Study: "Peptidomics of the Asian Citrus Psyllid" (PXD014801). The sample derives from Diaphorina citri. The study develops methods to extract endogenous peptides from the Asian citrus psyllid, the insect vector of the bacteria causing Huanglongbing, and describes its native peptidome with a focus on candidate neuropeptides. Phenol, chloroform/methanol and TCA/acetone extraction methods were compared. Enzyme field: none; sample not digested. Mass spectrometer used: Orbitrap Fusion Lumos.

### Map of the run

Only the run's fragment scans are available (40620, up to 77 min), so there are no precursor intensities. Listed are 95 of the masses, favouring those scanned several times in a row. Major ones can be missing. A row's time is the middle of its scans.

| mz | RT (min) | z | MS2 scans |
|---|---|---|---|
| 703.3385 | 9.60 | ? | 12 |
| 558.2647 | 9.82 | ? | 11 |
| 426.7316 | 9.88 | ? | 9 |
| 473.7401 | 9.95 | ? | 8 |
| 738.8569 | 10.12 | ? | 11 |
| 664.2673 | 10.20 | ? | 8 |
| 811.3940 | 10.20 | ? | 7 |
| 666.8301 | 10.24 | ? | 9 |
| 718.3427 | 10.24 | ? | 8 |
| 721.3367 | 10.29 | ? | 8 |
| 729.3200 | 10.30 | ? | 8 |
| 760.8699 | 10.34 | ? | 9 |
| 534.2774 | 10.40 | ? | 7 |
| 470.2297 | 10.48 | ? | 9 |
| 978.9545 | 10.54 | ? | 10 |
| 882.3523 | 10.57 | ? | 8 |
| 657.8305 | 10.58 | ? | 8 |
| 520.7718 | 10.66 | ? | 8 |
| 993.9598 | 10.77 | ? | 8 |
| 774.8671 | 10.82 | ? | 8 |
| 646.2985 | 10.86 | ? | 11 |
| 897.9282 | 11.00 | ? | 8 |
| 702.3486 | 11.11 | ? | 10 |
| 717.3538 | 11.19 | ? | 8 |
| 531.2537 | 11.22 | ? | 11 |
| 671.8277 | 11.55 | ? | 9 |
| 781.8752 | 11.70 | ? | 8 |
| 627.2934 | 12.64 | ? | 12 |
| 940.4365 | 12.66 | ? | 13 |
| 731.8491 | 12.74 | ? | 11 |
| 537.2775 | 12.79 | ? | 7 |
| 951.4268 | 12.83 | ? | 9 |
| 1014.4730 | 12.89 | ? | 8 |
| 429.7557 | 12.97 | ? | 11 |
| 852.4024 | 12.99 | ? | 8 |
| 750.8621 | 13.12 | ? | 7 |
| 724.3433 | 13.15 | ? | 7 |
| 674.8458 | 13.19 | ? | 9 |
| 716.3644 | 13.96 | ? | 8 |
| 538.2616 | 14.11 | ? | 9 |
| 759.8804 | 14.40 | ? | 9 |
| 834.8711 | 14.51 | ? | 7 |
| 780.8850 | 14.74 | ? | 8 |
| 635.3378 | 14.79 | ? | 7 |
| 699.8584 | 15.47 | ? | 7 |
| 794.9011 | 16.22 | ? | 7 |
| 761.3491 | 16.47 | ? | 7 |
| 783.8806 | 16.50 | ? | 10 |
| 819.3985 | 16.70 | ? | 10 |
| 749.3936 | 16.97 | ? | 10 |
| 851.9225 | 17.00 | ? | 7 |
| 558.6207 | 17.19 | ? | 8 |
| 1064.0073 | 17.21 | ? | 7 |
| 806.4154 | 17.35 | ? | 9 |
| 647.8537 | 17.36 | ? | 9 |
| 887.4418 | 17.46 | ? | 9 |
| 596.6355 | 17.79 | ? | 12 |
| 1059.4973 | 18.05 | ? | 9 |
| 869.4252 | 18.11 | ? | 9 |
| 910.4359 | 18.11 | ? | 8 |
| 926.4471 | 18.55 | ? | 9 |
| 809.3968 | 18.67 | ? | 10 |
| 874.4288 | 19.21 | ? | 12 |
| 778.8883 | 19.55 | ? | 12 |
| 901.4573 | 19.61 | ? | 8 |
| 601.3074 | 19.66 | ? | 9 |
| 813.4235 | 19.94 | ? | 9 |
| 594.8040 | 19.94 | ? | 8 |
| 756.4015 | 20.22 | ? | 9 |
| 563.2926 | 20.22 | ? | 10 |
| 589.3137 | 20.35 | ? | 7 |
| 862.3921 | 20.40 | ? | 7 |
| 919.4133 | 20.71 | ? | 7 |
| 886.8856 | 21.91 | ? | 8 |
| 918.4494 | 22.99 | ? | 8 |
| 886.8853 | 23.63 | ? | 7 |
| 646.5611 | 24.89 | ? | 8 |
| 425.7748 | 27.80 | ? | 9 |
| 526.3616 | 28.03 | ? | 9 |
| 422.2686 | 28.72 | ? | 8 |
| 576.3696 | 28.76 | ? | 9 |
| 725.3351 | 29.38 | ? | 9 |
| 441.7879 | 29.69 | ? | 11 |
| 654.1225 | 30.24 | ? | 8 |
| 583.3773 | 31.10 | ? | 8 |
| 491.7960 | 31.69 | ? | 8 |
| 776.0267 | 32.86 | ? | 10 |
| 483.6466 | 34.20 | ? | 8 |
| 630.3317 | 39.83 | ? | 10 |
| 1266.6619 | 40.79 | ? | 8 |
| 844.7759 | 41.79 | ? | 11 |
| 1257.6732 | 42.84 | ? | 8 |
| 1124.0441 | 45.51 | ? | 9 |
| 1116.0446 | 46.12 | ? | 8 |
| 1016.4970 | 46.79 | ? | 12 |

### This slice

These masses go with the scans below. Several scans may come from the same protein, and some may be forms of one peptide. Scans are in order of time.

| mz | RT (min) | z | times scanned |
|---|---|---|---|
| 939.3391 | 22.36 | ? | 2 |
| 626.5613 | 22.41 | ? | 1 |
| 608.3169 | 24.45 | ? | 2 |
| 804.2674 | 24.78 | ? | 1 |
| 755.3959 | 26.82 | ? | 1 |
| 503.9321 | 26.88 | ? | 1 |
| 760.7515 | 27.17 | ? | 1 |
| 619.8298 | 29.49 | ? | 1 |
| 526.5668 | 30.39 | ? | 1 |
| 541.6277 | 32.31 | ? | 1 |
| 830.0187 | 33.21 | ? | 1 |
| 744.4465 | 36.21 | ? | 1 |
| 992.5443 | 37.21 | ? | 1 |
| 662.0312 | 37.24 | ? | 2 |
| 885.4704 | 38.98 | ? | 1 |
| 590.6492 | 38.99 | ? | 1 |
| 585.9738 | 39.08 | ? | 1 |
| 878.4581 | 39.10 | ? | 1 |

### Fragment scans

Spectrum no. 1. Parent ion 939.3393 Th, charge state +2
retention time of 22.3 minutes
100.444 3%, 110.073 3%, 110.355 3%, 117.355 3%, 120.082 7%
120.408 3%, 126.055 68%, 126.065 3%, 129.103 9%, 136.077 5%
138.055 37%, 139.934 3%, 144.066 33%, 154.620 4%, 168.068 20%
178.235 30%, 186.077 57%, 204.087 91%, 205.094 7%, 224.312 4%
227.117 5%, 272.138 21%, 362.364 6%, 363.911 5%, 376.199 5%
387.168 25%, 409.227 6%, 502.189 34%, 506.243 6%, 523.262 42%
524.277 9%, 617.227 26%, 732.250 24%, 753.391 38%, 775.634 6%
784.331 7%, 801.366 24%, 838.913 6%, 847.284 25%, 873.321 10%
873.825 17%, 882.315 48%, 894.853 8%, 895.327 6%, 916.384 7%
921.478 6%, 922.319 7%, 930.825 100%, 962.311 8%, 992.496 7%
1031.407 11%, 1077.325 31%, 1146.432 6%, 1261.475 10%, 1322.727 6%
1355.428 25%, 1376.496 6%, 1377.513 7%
Peptide call: RDDDDDDDDYDFSRN
Probability: 99%
From: Uncharacterized protein LOC103515486 (LOC103515486, A0A1S3DC36)
Annotation: {"120.082": "imm. F", "136.077": "imm. Y", "272.138": "b2", "376.199": "y3", "387.168": "b3", "502.189": "b4", "506.243": "y4-NH3", "523.262": "y4", "617.227": "b5", "732.250": "b6", "784.331": "y6-NH3", "801.366": "y6", "847.284": "b7", "873.321": "b14 2+", "873.825": "b14 2+ isotope", "916.384": "y7", "930.825": "precursor-NH3 2+", "962.311": "b8", "1031.407": "y8", "1077.325": "b9", "1146.432": "y9", "1261.475": "y10", "1355.428": "b11", "1376.496": "y11"}

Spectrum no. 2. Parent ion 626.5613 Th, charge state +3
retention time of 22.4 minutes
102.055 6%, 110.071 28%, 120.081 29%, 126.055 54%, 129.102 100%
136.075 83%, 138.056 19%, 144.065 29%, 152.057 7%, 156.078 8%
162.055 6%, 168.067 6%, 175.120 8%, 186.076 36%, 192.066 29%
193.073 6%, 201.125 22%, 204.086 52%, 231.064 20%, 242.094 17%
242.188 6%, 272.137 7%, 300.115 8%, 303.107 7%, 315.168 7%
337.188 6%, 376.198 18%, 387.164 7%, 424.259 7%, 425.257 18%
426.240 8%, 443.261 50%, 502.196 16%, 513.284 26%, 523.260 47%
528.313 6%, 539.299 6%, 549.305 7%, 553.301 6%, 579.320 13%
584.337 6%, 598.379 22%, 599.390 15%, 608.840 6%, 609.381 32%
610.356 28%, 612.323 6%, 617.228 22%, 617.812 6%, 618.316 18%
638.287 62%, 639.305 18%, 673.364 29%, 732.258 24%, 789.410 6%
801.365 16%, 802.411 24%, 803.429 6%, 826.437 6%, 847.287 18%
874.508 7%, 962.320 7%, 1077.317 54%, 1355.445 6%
Same neutral mass as scan 1, at another charge and at about the same time. Recurring here: that scan's b6, b7, b8, b9, b11, y3, y4 and y6.
Peptide call: RDDDDDDDDYDFSRN
Probability: 99%
From: Uncharacterized protein LOC103515486 (LOC103515486, A0A1S3DC36)
Annotation: {"120.081": "imm. F", "136.075": "imm. Y", "272.137": "b2", "300.115": "b5-H2O 2+", "376.198": "y3", "387.164": "b3", "502.196": "b4", "523.260": "y4", "617.228": "b5", "638.287": "y5", "732.258": "b6", "801.365": "y6", "847.287": "b7", "962.320": "b8", "1077.317": "b9", "1355.445": "b11"}

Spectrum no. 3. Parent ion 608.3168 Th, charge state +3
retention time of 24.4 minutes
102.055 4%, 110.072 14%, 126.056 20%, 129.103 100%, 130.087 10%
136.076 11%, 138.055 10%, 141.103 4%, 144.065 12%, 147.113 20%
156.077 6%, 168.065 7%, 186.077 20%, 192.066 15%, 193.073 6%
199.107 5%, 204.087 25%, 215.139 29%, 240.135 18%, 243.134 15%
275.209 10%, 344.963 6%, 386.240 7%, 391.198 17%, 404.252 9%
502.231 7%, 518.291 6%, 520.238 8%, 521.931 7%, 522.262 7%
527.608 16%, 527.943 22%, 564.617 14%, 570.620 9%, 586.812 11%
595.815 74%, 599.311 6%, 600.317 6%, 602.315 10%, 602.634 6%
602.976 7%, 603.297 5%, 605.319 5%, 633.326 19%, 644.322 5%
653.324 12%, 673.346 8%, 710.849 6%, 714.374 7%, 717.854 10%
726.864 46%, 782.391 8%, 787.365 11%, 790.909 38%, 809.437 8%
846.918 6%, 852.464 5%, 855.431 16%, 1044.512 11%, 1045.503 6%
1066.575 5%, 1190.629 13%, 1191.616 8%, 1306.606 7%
Peptide call: IEKFDPTYRPGDEKK
Probability: 99%
From: Uncharacterized protein LOC103515486 (LOC103515486, A0A1S3DC36)
Annotation: {"102.055": "imm. E", "129.103": "y1-H2O", "130.087": "y1-NH3", "136.076": "imm. Y", "147.113": "y1", "199.107": "internal-PT", "215.139": "a2", "243.134": "b2", "275.209": "y2", "386.240": "y3-H2O", "391.198": "internal-KFD", "404.252": "y3", "518.291": "b4", "520.238": "internal-EKFD", "527.608": "y13 3+", "527.943": "y13 3+ isotope", "570.620": "y14 3+", "586.812": "y10-H2O 2+", "595.815": "y10 2+", "602.315": "precursor-H2O 3+", "602.634": "precursor-NH3 3+", "633.326": "b5", "644.322": "b11-NH3 2+", "653.324": "y11 2+", "673.346": "y6", "717.854": "y12-H2O 2+", "726.864": "y12 2+", "782.391": "y13-NH3 2+", "790.909": "y13 2+", "846.918": "y14-NH3 2+", "855.431": "y14 2+", "1190.629": "y10"}

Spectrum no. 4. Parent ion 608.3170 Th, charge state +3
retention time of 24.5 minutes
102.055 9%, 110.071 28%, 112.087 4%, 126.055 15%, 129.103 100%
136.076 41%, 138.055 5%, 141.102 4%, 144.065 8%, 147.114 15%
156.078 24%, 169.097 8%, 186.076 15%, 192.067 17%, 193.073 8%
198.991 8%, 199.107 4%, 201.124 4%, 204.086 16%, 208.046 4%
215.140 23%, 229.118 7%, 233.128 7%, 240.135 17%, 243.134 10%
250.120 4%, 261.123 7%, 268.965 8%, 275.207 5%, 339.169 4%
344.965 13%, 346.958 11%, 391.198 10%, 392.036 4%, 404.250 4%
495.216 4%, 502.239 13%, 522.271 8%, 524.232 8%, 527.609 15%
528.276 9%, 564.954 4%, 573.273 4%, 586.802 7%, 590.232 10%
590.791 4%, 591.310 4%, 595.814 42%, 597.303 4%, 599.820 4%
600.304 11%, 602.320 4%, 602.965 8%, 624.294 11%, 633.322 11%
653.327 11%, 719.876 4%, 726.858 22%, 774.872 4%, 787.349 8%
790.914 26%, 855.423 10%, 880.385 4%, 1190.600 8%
Same precursor as scan 3 and at about the same time. Shared peaks include that scan's y2, y3, y10 2+, y11 2+, y12 2+, y13 2+, y13 3+ and y14 2+.
Peptide call: IEKFDPTYRPGDEKK
Probability: 99%
From: Uncharacterized protein LOC103515486 (LOC103515486, A0A1S3DC36)
Annotation: {"102.055": "imm. E", "112.087": "imm. R-NH3", "129.103": "y1-H2O", "136.076": "imm. Y", "147.114": "y1", "215.140": "a2", "243.134": "b2", "275.207": "y2", "391.198": "internal-KFD", "404.250": "y3", "527.609": "y13 3+", "586.802": "y10-H2O 2+", "595.814": "y10 2+", "602.320": "precursor-H2O 3+", "633.322": "b5", "653.327": "y11 2+", "726.858": "y12 2+", "774.872": "b13 2+", "790.914": "y13 2+", "855.423": "y14 2+", "1190.600": "y10"}

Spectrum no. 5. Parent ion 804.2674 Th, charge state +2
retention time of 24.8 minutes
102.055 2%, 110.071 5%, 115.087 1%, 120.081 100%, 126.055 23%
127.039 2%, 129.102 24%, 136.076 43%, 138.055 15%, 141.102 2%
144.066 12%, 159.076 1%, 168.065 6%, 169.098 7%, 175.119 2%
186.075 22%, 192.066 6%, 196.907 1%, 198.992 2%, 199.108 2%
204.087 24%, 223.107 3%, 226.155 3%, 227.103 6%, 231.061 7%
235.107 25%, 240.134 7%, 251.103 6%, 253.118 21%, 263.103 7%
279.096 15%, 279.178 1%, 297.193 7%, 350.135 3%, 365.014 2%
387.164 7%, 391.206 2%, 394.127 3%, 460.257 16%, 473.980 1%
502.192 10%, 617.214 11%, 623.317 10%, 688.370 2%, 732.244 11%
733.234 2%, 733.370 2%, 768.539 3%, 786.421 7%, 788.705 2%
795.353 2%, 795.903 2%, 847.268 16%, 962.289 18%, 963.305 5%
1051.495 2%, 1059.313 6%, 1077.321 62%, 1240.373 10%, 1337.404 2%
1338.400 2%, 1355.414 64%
Compared with scan 2, this peptide measures about 270.14 Da lighter. The peaks in common include scan 2's b3, b4, b5, b6, b7 and b9. Moved by the same mass: that scan's y4 to 253.118 (y2 here).
Peptide call: RDDDDDDDDYDFS
Probability: 99%
From: Uncharacterized protein LOC103515486 (LOC103515486, A0A1S3DC36)
Annotation: {"120.081": "imm. F", "136.076": "imm. Y", "231.061": "internal-DD", "235.107": "y2-H2O", "251.103": "internal-DY-CO", "253.118": "y2", "263.103": "internal-DF", "279.096": "internal-DY", "350.135": "y3-H2O", "387.164": "b3", "394.127": "internal-DDY", "502.192": "b4", "617.214": "b5", "732.244": "b6", "847.268": "b7", "962.289": "b8", "1059.313": "b9-H2O", "1077.321": "b9", "1240.373": "b10", "1337.404": "b11-H2O", "1338.400": "b11-NH3", "1355.414": "b11"}

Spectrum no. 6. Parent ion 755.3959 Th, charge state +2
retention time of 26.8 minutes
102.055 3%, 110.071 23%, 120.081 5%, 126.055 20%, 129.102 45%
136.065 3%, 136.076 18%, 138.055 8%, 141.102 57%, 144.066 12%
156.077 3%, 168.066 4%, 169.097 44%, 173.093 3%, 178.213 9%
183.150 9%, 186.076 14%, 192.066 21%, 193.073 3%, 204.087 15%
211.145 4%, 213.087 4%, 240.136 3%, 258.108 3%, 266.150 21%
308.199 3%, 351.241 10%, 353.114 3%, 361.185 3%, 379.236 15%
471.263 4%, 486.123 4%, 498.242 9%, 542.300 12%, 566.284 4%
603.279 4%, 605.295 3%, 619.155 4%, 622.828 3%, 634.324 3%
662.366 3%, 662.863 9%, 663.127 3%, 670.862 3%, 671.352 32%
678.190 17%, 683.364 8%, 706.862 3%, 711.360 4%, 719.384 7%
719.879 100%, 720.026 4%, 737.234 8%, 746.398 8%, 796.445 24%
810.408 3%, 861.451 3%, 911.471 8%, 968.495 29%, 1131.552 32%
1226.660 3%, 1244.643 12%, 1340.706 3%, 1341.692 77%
Peptide call: APPLYGDLGKHARD
Probability: 99%
From: Voltage-dependent anion-selective channel-like (LOC103520845, A0A1S4EPN2)
Annotation: {"110.071": "imm. H", "136.076": "imm. Y", "141.102": "a2", "169.097": "b2", "183.150": "internal-PL-CO", "211.145": "internal-PL", "266.150": "b3", "308.199": "internal-PPL", "351.241": "a4", "361.185": "y3", "379.236": "b4", "471.263": "internal-PPLY", "498.242": "y4", "542.300": "b5", "566.284": "y10 2+", "622.828": "y11 2+", "671.352": "y12 2+", "683.364": "y6", "711.360": "y13-NH3 2+", "719.879": "y13 2+", "746.398": "precursor-H2O 2+", "796.445": "y7", "911.471": "y8", "968.495": "y9", "1131.552": "y10", "1244.643": "y11", "1341.692": "y12"}

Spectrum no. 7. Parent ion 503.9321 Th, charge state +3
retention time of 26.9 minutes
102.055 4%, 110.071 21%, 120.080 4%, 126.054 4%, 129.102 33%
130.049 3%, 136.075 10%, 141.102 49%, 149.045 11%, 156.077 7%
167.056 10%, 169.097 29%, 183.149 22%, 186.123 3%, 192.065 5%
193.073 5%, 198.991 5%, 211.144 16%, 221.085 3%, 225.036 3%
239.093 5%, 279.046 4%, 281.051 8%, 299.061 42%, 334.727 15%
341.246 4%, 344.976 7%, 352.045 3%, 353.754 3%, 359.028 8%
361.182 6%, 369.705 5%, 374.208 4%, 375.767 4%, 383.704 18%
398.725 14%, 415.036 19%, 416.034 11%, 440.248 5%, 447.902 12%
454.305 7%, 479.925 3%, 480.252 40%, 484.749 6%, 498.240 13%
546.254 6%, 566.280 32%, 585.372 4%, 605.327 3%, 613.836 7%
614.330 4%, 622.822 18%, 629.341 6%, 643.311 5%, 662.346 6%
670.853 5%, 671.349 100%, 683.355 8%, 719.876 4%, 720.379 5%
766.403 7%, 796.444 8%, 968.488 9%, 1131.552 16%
The same neutral mass as scan 6, in a different charge state and at about the same time. Shared peaks include scan 6's y6, y7, y9, y10, y10 2+, y11 2+, y12 2+ and y13 2+.
Peptide call: APPLYGDLGKHARD
Probability: 99%
From: Voltage-dependent anion-selective channel-like (LOC103520845, A0A1S4EPN2)
Annotation: {"110.071": "imm. H", "136.075": "imm. Y", "141.102": "a2", "169.097": "b2", "183.149": "internal-PL-CO", "186.123": "internal-GK", "211.144": "internal-PL", "361.182": "y3", "374.208": "internal-PLY", "398.725": "y7 2+", "447.902": "y12 3+", "480.252": "y13 3+", "484.749": "y9 2+", "498.240": "y4", "546.254": "internal-PLYGD", "566.280": "y10 2+", "622.822": "y11 2+", "643.311": "internal-PPLYGD", "662.346": "y12-H2O 2+", "671.349": "y12 2+", "683.355": "y6", "719.876": "y13 2+", "720.379": "y13 2+ isotope", "796.444": "y7", "968.488": "y9", "1131.552": "y10"}

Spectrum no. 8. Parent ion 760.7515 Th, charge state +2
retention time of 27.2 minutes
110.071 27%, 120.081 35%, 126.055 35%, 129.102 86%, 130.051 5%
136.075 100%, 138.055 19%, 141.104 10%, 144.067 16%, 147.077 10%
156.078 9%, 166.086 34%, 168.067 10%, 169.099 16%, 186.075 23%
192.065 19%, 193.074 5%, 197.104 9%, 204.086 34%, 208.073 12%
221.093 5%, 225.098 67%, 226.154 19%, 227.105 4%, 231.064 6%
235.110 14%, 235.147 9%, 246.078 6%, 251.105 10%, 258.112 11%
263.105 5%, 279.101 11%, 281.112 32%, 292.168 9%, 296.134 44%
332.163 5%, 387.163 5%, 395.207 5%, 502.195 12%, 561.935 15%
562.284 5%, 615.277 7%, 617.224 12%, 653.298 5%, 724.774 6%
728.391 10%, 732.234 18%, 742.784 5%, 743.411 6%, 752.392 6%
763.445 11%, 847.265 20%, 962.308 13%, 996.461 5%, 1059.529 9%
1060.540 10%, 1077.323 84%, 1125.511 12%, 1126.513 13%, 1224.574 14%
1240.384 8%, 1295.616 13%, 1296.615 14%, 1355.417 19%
Compared with scan 5, this peptide measures about 87.03 Da lighter. Shared peaks include scan 5's b4, b5, b6, b7, b8, b9, b10 and b11. Moved by the same mass: that scan's y2 to 166.086 (y1 here).
Peptide call: RDDDDDDDDYDF
Probability: 99%
From: Uncharacterized protein LOC103515486 (LOC103515486, A0A1S3DC36)
Annotation: {"120.081": "imm. F", "136.075": "imm. Y", "166.086": "y1", "263.105": "y2-H2O", "281.112": "y2", "387.163": "b3", "502.195": "b4", "617.224": "b5", "732.234": "b6", "847.265": "b7", "962.308": "b8", "1077.323": "b9", "1240.384": "b10", "1355.417": "b11"}

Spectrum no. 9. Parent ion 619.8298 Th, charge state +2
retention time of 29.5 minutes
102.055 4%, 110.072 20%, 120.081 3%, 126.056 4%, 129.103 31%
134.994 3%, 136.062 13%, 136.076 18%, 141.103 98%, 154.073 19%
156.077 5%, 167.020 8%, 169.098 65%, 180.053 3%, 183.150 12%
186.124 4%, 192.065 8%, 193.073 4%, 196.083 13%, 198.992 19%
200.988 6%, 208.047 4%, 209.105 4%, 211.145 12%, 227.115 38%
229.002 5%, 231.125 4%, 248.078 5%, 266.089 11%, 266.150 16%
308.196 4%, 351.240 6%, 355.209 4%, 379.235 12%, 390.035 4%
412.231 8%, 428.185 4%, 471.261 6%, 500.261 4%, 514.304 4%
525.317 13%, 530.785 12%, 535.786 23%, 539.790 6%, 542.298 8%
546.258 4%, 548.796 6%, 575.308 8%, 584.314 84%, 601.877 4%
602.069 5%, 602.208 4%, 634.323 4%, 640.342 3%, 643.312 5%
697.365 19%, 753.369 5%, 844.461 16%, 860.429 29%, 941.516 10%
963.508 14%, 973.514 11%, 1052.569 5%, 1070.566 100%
Compared with scan 7, this peptide measures about 271.13 Da lighter. The peaks in common include scan 7's b2. Moved by the same mass: that scan's y4 to 227.115 (y2 here), y6 to 412.231 (y4 here), y7 to 525.317 (y5 here), y9 to 697.365 (y7 here), y10 to 860.429 (y8 here).
Peptide call: APPLYGDLGKHA
Probability: 99%
From: Voltage-dependent anion-selective channel-like (LOC103520845, A0A1S4EPN2)
Annotation: {"110.072": "imm. H", "136.076": "imm. Y", "141.103": "a2", "169.098": "b2", "183.150": "internal-PL-CO", "186.124": "internal-GK", "209.105": "y2-H2O", "211.145": "internal-PL", "227.115": "y2", "266.150": "b3", "308.196": "internal-PPL", "351.240": "a4", "355.209": "y3", "379.235": "b4", "412.231": "y4", "471.261": "internal-PPLY", "514.304": "a5", "525.317": "y5", "535.786": "y10 2+", "542.298": "b5", "546.258": "internal-PLYGD", "575.308": "b11 2+", "584.314": "y11 2+", "640.342": "y6", "643.312": "internal-PPLYGD", "697.365": "y7", "860.429": "y8", "973.514": "y9", "1070.566": "y10"}

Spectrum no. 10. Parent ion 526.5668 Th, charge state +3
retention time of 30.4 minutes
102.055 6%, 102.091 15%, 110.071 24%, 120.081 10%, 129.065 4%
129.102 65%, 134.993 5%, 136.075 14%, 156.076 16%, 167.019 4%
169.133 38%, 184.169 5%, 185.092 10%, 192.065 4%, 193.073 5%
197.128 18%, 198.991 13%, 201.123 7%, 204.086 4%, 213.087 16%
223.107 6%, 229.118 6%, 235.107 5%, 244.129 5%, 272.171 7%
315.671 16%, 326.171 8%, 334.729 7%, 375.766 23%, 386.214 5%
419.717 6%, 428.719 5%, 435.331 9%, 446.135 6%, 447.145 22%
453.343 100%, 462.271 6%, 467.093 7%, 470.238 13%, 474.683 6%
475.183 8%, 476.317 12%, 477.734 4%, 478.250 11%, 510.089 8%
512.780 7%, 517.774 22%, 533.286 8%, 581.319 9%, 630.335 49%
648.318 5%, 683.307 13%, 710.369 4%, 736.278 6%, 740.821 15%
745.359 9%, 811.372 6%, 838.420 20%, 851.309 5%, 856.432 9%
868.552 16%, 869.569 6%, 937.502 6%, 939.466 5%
Peptide call: PDFDDDKDPFNPR
Probability: 99%
From: Uncharacterized protein LOC103515486 (LOC103515486, A0A1S3DC36)
Annotation: {"120.081": "imm. F", "185.092": "a2", "213.087": "b2", "272.171": "y2", "315.671": "y5 2+", "386.214": "y3", "428.719": "y7-NH3 2+", "474.683": "b8 2+", "475.183": "b4", "533.286": "y4", "630.335": "y5", "683.307": "y11 2+", "740.821": "y12 2+", "745.359": "y6", "856.432": "y7-NH3"}

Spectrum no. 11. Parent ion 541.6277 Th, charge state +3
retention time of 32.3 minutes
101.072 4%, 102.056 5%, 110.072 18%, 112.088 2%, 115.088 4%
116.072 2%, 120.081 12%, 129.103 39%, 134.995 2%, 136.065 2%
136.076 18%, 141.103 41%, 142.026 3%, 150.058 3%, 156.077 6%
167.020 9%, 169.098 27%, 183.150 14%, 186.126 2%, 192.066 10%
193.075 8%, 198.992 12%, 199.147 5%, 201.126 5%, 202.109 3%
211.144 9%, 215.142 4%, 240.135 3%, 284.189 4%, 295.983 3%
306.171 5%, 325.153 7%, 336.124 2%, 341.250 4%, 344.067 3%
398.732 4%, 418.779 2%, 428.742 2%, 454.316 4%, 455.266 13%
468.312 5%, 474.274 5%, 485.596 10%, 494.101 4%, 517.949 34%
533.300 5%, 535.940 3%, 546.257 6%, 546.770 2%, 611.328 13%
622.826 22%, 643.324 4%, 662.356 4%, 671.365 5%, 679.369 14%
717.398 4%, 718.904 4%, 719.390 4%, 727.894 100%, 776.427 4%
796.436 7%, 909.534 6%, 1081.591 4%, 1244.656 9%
Relative to scan 6, the neutral mass is about 113.08 Da heavier. Recurring here: scan 6's b2. Shifted by that mass: that scan's y3 to 474.274 (y4 here), y4 to 611.328 (y5 here), y6 to 796.436 (y7 here), y7 to 909.534 (y8 here), y9 to 1081.591 (y10 here).
Peptide call: APPLYGDLGKHARDL
Probability: 99%
From: Voltage-dependent anion-selective channel-like (LOC103520845, A0A1S4EPN2)
Annotation: {"110.072": "imm. H", "112.088": "imm. R-NH3", "136.076": "imm. Y", "141.103": "a2", "169.098": "b2", "183.150": "internal-PL-CO", "186.126": "internal-GK", "211.144": "internal-PL", "306.171": "y5 2+", "336.124": "internal-YGD", "398.732": "y7 2+", "455.266": "y8 2+", "474.274": "y4", "485.596": "y13 3+", "517.949": "y14 3+", "546.257": "internal-PLYGD", "611.328": "y5", "622.826": "y11 2+", "679.369": "y12 2+", "718.904": "y13-H2O 2+", "719.390": "y13-NH3 2+", "727.894": "y13 2+", "776.427": "y14 2+", "796.436": "y7", "909.534": "y8", "1081.591": "y10", "1244.656": "y11"}

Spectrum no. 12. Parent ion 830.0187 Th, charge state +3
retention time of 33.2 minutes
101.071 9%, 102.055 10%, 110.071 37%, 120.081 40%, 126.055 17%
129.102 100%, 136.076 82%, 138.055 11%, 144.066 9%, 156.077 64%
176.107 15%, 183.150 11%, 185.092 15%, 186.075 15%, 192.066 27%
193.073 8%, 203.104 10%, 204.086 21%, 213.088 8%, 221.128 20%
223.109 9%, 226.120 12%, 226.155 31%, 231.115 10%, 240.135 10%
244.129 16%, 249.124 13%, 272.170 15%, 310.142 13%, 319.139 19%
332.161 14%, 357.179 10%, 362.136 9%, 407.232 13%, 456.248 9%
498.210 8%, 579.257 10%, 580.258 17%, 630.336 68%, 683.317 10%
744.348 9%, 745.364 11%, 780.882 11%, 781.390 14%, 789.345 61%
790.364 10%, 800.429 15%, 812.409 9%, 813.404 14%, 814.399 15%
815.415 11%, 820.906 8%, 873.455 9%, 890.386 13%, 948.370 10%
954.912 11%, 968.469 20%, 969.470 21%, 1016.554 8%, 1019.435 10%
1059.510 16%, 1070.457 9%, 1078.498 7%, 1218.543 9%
Relative to scan 10, this peptide measures about 910.36 Da heavier. Shared peaks include that scan's y2, y5, y6 and y11 2+.
Peptide call: FTTTEESDPDFDDDKDPFNPR
Probability: 99%
From: Uncharacterized protein LOC103515486 (LOC103515486, A0A1S3DC36)
Annotation: {"102.055": "imm. E", "120.081": "imm. F", "221.128": "a2", "231.115": "b2-H2O", "249.124": "b2", "272.170": "y2", "332.161": "b3-H2O", "580.258": "b5", "630.336": "y5", "683.317": "y11 2+", "745.364": "y6", "789.345": "y13 2+", "873.455": "y7", "890.386": "y15 2+", "954.912": "y16 2+", "1019.435": "y17 2+", "1218.543": "y10"}

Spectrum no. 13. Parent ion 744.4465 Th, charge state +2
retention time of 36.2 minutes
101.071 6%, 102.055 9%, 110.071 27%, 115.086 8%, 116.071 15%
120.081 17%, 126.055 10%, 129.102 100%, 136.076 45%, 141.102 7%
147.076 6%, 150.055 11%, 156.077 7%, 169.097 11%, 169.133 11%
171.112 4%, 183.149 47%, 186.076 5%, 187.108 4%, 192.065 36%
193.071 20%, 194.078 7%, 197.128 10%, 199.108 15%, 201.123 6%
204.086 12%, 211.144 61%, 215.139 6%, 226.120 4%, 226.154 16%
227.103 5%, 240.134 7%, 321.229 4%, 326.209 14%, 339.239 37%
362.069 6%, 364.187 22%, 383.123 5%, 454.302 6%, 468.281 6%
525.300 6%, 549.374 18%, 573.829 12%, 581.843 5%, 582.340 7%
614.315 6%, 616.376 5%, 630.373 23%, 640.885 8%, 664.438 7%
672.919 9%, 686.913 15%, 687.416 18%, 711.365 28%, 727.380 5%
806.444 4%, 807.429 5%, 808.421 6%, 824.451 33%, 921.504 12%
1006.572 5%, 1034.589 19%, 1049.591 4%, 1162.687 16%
Peptide call: IPKENELPIKPIP
Probability: 99%
From: Uncharacterized protein LOC103510411 isoform X1 (LOC103510411, A0A1S4ED84)
Annotation: {"102.055": "imm. E", "116.071": "y1", "183.149": "a2", "211.144": "b2", "321.229": "b3-H2O", "326.209": "y3", "339.239": "b3", "454.302": "y4", "468.281": "b4", "549.374": "internal-PIKPI", "581.843": "b10 2+", "630.373": "b11 2+", "664.438": "y6", "686.913": "b12 2+", "687.416": "b12 2+ isotope", "711.365": "b6", "806.444": "b7-H2O", "807.429": "b7-NH3", "824.451": "b7", "921.504": "b8", "1034.589": "b9", "1162.687": "b10"}

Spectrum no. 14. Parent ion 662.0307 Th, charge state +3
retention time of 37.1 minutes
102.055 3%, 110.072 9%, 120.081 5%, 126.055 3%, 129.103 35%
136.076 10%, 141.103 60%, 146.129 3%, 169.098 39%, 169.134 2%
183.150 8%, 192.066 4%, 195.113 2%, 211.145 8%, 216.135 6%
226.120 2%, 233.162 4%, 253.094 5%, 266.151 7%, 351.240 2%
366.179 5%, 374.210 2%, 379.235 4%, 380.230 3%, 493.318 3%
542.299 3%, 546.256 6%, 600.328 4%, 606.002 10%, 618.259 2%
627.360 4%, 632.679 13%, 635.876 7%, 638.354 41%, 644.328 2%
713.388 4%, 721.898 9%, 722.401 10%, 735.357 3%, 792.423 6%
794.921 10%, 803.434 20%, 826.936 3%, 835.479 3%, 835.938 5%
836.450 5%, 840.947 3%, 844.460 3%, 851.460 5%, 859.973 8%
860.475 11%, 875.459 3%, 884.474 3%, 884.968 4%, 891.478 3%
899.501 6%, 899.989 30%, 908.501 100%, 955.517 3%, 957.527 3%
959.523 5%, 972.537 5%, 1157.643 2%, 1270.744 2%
Against scan 11, this peptide measures about 361.21 Da heavier. Recurring here: scan 11's b2. Shifted by that mass, divided by the ion's charge: scan 11's y4 to 835.479 (y7 here), y5 to 972.537 (y8 here), y8 to 1270.744 (y11 here), y8 2+ to 635.876 (y11 2+ here), y11 2+ to 803.434 (y14 2+ here).
Peptide call: APPLYGDLGKHARDLFSK-(amid)
Probability: 99%
From: Voltage-dependent anion-selective channel-like (LOC103520845, A0A1S4EPN2)
Annotation: {"110.072": "imm. H", "120.081": "imm. F", "129.103": "y1-NH3", "136.076": "imm. Y", "141.103": "a2", "146.129": "y1", "169.098": "b2", "183.150": "internal-PL-CO", "195.113": "internal-PP", "211.145": "internal-PL", "216.135": "y2-NH3", "233.162": "y2", "266.151": "b3", "351.240": "a4", "374.210": "y6-NH3 2+", "379.235": "b4", "380.230": "y3", "493.318": "y4", "542.299": "b5", "546.256": "internal-PLYGD", "606.002": "y16 3+", "627.360": "y11-NH3 2+", "635.876": "y11 2+", "638.354": "y17 3+", "713.388": "y13-NH3 2+", "721.898": "y13 2+", "722.401": "y13 2+ isotope", "794.921": "y14-NH3 2+", "803.434": "y14 2+", "835.479": "y7", "851.460": "y15-NH3 2+", "859.973": "y15 2+", "860.475": "y15 2+ isotope", "899.501": "y16-H2O 2+", "899.989": "y16-NH3 2+", "908.501": "y16 2+", "955.517": "y8-NH3", "972.537": "y8", "1270.744": "y11"}

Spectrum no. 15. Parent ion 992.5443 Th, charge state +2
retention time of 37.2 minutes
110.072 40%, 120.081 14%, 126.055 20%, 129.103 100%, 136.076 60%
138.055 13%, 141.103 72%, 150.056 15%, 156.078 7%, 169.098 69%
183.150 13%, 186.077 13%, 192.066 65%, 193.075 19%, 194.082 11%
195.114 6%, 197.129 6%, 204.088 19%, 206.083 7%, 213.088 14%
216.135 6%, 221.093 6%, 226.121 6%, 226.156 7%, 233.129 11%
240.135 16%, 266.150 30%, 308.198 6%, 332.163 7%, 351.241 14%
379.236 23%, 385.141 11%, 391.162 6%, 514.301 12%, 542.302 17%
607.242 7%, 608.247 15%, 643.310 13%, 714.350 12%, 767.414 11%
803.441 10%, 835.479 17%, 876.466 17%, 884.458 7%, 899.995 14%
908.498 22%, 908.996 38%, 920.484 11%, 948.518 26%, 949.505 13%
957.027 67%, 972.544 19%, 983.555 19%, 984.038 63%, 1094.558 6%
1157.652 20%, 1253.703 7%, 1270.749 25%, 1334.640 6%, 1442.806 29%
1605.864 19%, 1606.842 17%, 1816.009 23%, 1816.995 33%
The same neutral mass as scan 14, at another charge and at about the same time. The peaks in common include that scan's b3, b4, b5, y7, y8, y11, y14 2+ and y16 2+.
Peptide call: APPLYGDLGKHARDLFSK-(amid)
Probability: 99%
From: Voltage-dependent anion-selective channel-like (LOC103520845, A0A1S4EPN2)
Annotation: {"110.072": "imm. H", "120.081": "imm. F", "129.103": "y1-NH3", "136.076": "imm. Y", "141.103": "a2", "169.098": "b2", "195.114": "internal-PP", "216.135": "y2-NH3", "221.093": "internal-YG", "266.150": "b3", "308.198": "internal-PPL", "351.241": "a4", "379.236": "b4", "542.302": "b5", "643.310": "internal-PPLYGD", "714.350": "b7", "803.441": "y14 2+", "835.479": "y7", "876.466": "b16 2+", "884.458": "b9", "899.995": "y16-NH3 2+", "908.498": "y16 2+", "908.996": "y16 2+ isotope", "948.518": "y17-NH3 2+", "957.027": "y17 2+", "972.544": "y8", "983.555": "precursor-H2O 2+", "984.038": "precursor-NH3 2+", "1157.652": "y10", "1253.703": "y11-NH3", "1270.749": "y11", "1442.806": "y13", "1605.864": "y14", "1816.009": "y16"}

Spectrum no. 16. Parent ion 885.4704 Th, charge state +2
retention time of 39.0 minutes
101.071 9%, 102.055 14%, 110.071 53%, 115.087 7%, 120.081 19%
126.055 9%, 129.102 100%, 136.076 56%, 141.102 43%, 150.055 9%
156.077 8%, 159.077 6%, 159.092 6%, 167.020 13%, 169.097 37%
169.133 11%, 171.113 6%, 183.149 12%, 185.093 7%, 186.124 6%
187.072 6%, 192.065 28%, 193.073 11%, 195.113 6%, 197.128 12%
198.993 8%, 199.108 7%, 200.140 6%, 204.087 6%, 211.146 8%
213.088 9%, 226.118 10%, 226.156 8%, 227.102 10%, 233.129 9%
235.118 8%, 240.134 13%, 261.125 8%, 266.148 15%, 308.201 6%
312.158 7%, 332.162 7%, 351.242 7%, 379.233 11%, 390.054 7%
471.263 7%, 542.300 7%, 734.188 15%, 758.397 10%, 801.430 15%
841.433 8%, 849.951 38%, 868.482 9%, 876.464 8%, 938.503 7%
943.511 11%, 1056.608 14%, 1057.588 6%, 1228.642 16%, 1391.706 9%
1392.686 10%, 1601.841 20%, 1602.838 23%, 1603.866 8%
Compared with scan 11, this peptide measures about 147.06 Da heavier. Recurring here: scan 11's b2. Shifted by that mass, divided by the ion's charge: scan 11's y5 to 758.397 (y6 here), y7 to 943.511 (y8 here), y10 to 1228.642 (y11 here), y11 to 1391.706 (y12 here), y13 2+ to 801.430 (y14 2+ here).
Peptide call: APPLYGDLGKHARDLF
Probability: 99%
From: Voltage-dependent anion-selective channel-like (LOC103520845, A0A1S4EPN2)
Annotation: {"110.071": "imm. H", "120.081": "imm. F", "136.076": "imm. Y", "141.102": "a2", "169.097": "b2", "171.113": "internal-LG", "183.149": "internal-PL-CO", "186.124": "internal-GK", "195.113": "internal-PP", "211.146": "internal-PL", "266.148": "b3", "351.242": "a4", "379.233": "b4", "471.263": "internal-PPLY", "542.300": "b5", "758.397": "y6", "801.430": "y14 2+", "841.433": "y15-NH3 2+", "849.951": "y15 2+", "868.482": "y7-H2O", "876.464": "precursor-H2O 2+", "943.511": "y8", "1228.642": "y11", "1391.706": "y12", "1601.841": "y14", "1602.838": "y14 isotope"}

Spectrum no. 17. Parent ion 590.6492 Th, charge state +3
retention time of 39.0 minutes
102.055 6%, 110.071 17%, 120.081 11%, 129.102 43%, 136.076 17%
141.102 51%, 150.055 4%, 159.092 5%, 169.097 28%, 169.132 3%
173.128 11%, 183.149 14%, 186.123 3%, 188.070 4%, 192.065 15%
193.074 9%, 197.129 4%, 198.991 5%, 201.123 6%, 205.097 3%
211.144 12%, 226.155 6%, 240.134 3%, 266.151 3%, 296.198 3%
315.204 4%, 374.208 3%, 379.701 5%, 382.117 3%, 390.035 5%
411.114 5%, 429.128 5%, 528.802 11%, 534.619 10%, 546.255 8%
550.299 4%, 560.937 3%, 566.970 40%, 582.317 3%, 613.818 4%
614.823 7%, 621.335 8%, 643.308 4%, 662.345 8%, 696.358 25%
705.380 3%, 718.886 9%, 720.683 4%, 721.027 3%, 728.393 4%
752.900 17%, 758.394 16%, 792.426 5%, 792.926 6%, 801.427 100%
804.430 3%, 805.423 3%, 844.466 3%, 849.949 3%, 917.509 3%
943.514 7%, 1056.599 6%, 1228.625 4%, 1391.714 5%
The same neutral mass as scan 16, at another charge and at about the same time. Recurring here: that scan's b2, b3, y6, y8, y12, y14 2+ and y15 2+.
Peptide call: APPLYGDLGKHARDLF
Probability: 99%
From: Voltage-dependent anion-selective channel-like (LOC103520845, A0A1S4EPN2)
Annotation: {"110.071": "imm. H", "120.081": "imm. F", "136.076": "imm. Y", "141.102": "a2", "169.097": "b2", "183.149": "internal-PL-CO", "186.123": "internal-GK", "211.144": "internal-PL", "266.151": "b3", "374.208": "internal-PLY", "379.701": "y6 2+", "528.802": "y9 2+", "534.619": "y14 3+", "546.255": "internal-PLYGD", "550.299": "y4", "566.970": "y15 3+", "614.823": "y11 2+", "621.335": "y5", "643.308": "internal-PPLYGD", "696.358": "y12 2+", "752.900": "y13 2+", "758.394": "y6", "792.426": "y14-H2O 2+", "792.926": "y14-H2O 2+ isotope", "801.427": "y14 2+", "849.949": "y15 2+", "943.514": "y8", "1056.599": "y9", "1391.714": "y12"}

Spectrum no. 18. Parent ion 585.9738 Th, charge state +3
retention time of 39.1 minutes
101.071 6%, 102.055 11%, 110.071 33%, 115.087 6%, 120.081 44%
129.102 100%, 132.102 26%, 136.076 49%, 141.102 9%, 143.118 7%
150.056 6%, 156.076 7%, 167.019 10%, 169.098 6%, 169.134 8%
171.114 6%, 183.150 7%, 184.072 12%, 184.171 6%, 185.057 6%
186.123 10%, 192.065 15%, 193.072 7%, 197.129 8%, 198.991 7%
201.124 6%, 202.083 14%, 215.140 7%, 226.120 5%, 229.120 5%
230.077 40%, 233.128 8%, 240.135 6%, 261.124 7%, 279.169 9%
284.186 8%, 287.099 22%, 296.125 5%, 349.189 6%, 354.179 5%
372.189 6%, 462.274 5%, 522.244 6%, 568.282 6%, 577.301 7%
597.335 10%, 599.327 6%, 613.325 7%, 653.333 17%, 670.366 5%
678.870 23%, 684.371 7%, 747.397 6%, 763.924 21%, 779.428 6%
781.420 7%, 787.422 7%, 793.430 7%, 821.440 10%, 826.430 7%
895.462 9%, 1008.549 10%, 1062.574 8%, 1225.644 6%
Peptide call: NDGLYGKINKPYGGFL
Probability: 99%
From: Skin secretory protein xP2-like (LOC108252384, A0A1S4EBM6)
Annotation: {"120.081": "imm. F", "132.102": "y1", "136.076": "imm. Y", "143.118": "internal-GL-CO", "171.114": "internal-GL", "186.123": "internal-GK", "202.083": "a2", "230.077": "b2", "233.128": "internal-PY-CO", "261.124": "internal-PY", "279.169": "y2", "287.099": "b3", "349.189": "internal-YGK", "462.274": "internal-LYGK", "597.335": "y11 2+", "653.333": "y6", "670.366": "y12-NH3 2+", "678.870": "y12 2+", "763.924": "y14 2+", "781.420": "y7", "821.440": "y15 2+", "895.462": "y8", "1008.549": "y9"}

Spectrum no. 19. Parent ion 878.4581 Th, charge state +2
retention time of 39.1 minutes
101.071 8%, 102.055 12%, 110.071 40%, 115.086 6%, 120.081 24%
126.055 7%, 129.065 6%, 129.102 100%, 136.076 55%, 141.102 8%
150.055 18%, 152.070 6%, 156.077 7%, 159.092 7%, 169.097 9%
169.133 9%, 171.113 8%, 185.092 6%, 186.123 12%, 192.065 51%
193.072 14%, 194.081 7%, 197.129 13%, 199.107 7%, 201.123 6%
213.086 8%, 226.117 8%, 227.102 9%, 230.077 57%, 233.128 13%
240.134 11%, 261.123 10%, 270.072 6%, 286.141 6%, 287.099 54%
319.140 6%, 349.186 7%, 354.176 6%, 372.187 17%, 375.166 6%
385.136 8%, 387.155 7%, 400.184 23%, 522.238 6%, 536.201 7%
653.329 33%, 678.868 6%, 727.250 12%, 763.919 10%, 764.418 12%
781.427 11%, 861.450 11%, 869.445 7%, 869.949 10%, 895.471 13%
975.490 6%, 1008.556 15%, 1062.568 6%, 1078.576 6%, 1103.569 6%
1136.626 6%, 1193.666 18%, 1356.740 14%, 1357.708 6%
The same neutral mass as scan 18, in a different charge state and at about the same time. The peaks in common include that scan's b2, b3, y6, y7, y8, y9, y12 2+ and y14 2+.
Peptide call: NDGLYGKINKPYGGFL
Probability: 99%
From: Skin secretory protein xP2-like (LOC108252384, A0A1S4EBM6)
Annotation: {"120.081": "imm. F", "136.076": "imm. Y", "171.113": "internal-GL", "186.123": "internal-GK", "230.077": "b2", "233.128": "internal-PY-CO", "261.123": "internal-PY", "270.072": "b3-NH3", "286.141": "internal-DGL", "287.099": "b3", "349.186": "internal-YGK", "372.187": "a4", "375.166": "internal-PYGG", "400.184": "b4", "522.238": "internal-PYGGF", "653.329": "y6", "678.868": "y12 2+", "763.919": "y14 2+", "764.418": "y14 2+ isotope", "781.427": "y7", "861.450": "b8", "869.445": "precursor-H2O 2+", "869.949": "precursor-NH3 2+", "895.471": "y8", "975.490": "b9", "1008.556": "y9", "1103.569": "b10", "1136.626": "y10", "1193.666": "y11", "1356.740": "y12"}

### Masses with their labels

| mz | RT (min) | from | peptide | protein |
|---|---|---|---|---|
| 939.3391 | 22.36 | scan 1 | RDDDDDDDDYDFSRN | Uncharacterized protein LOC103515486 (A0A1S3DC36) |
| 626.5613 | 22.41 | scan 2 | RDDDDDDDDYDFSRN | Uncharacterized protein LOC103515486 (A0A1S3DC36) |
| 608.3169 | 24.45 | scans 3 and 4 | IEKFDPTYRPGDEKK | Uncharacterized protein LOC103515486 (A0A1S3DC36) |
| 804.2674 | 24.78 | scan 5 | RDDDDDDDDYDFS | Uncharacterized protein LOC103515486 (A0A1S3DC36) |
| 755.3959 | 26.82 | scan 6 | APPLYGDLGKHARD | Voltage-dependent anion-selective channel-like (A0A1S4EPN2) |
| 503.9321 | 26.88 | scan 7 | APPLYGDLGKHARD | Voltage-dependent anion-selective channel-like (A0A1S4EPN2) |
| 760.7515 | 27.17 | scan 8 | RDDDDDDDDYDF | Uncharacterized protein LOC103515486 (A0A1S3DC36) |
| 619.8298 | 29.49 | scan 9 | APPLYGDLGKHA | Voltage-dependent anion-selective channel-like (A0A1S4EPN2) |
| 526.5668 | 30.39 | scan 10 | PDFDDDKDPFNPR | Uncharacterized protein LOC103515486 (A0A1S3DC36) |
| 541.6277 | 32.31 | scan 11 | APPLYGDLGKHARDL | Voltage-dependent anion-selective channel-like (A0A1S4EPN2) |
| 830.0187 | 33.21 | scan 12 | FTTTEESDPDFDDDKDPFNPR | Uncharacterized protein LOC103515486 (A0A1S3DC36) |
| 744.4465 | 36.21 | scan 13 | IPKENELPIKPIP | Uncharacterized protein LOC103510411 isoform X1 (A0A1S4ED84) |
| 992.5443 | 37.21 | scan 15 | APPLYGDLGKHARDLFSK-(amid) | Voltage-dependent anion-selective channel-like (A0A1S4EPN2) |
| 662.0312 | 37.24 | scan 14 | APPLYGDLGKHARDLFSK-(amid) | Voltage-dependent anion-selective channel-like (A0A1S4EPN2) |
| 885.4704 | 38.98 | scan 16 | APPLYGDLGKHARDLF | Voltage-dependent anion-selective channel-like (A0A1S4EPN2) |
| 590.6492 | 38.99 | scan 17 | APPLYGDLGKHARDLF | Voltage-dependent anion-selective channel-like (A0A1S4EPN2) |
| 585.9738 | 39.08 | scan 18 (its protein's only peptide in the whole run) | NDGLYGKINKPYGGFL | Skin secretory protein xP2-like (A0A1S4EBM6) (rests on one peptide) |
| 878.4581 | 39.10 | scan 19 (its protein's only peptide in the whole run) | NDGLYGKINKPYGGFL | Skin secretory protein xP2-like (A0A1S4EBM6) (rests on one peptide) |

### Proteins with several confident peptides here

- Scans 1, 2, 3, 4, 5, 8, 10 and 12: 6 peptides of Uncharacterized protein LOC103515486 (LOC103515486, A0A1S3DC36). These scans cover residues 24-38, 46-66 and 73-87 of its 172 residues.
- Scans 6, 7, 9, 11, 14, 15, 16 and 17: 5 peptides of Voltage-dependent anion-selective channel-like (LOC103520845, A0A1S4EPN2). These scans cover residues 2-19 of its 265 residues.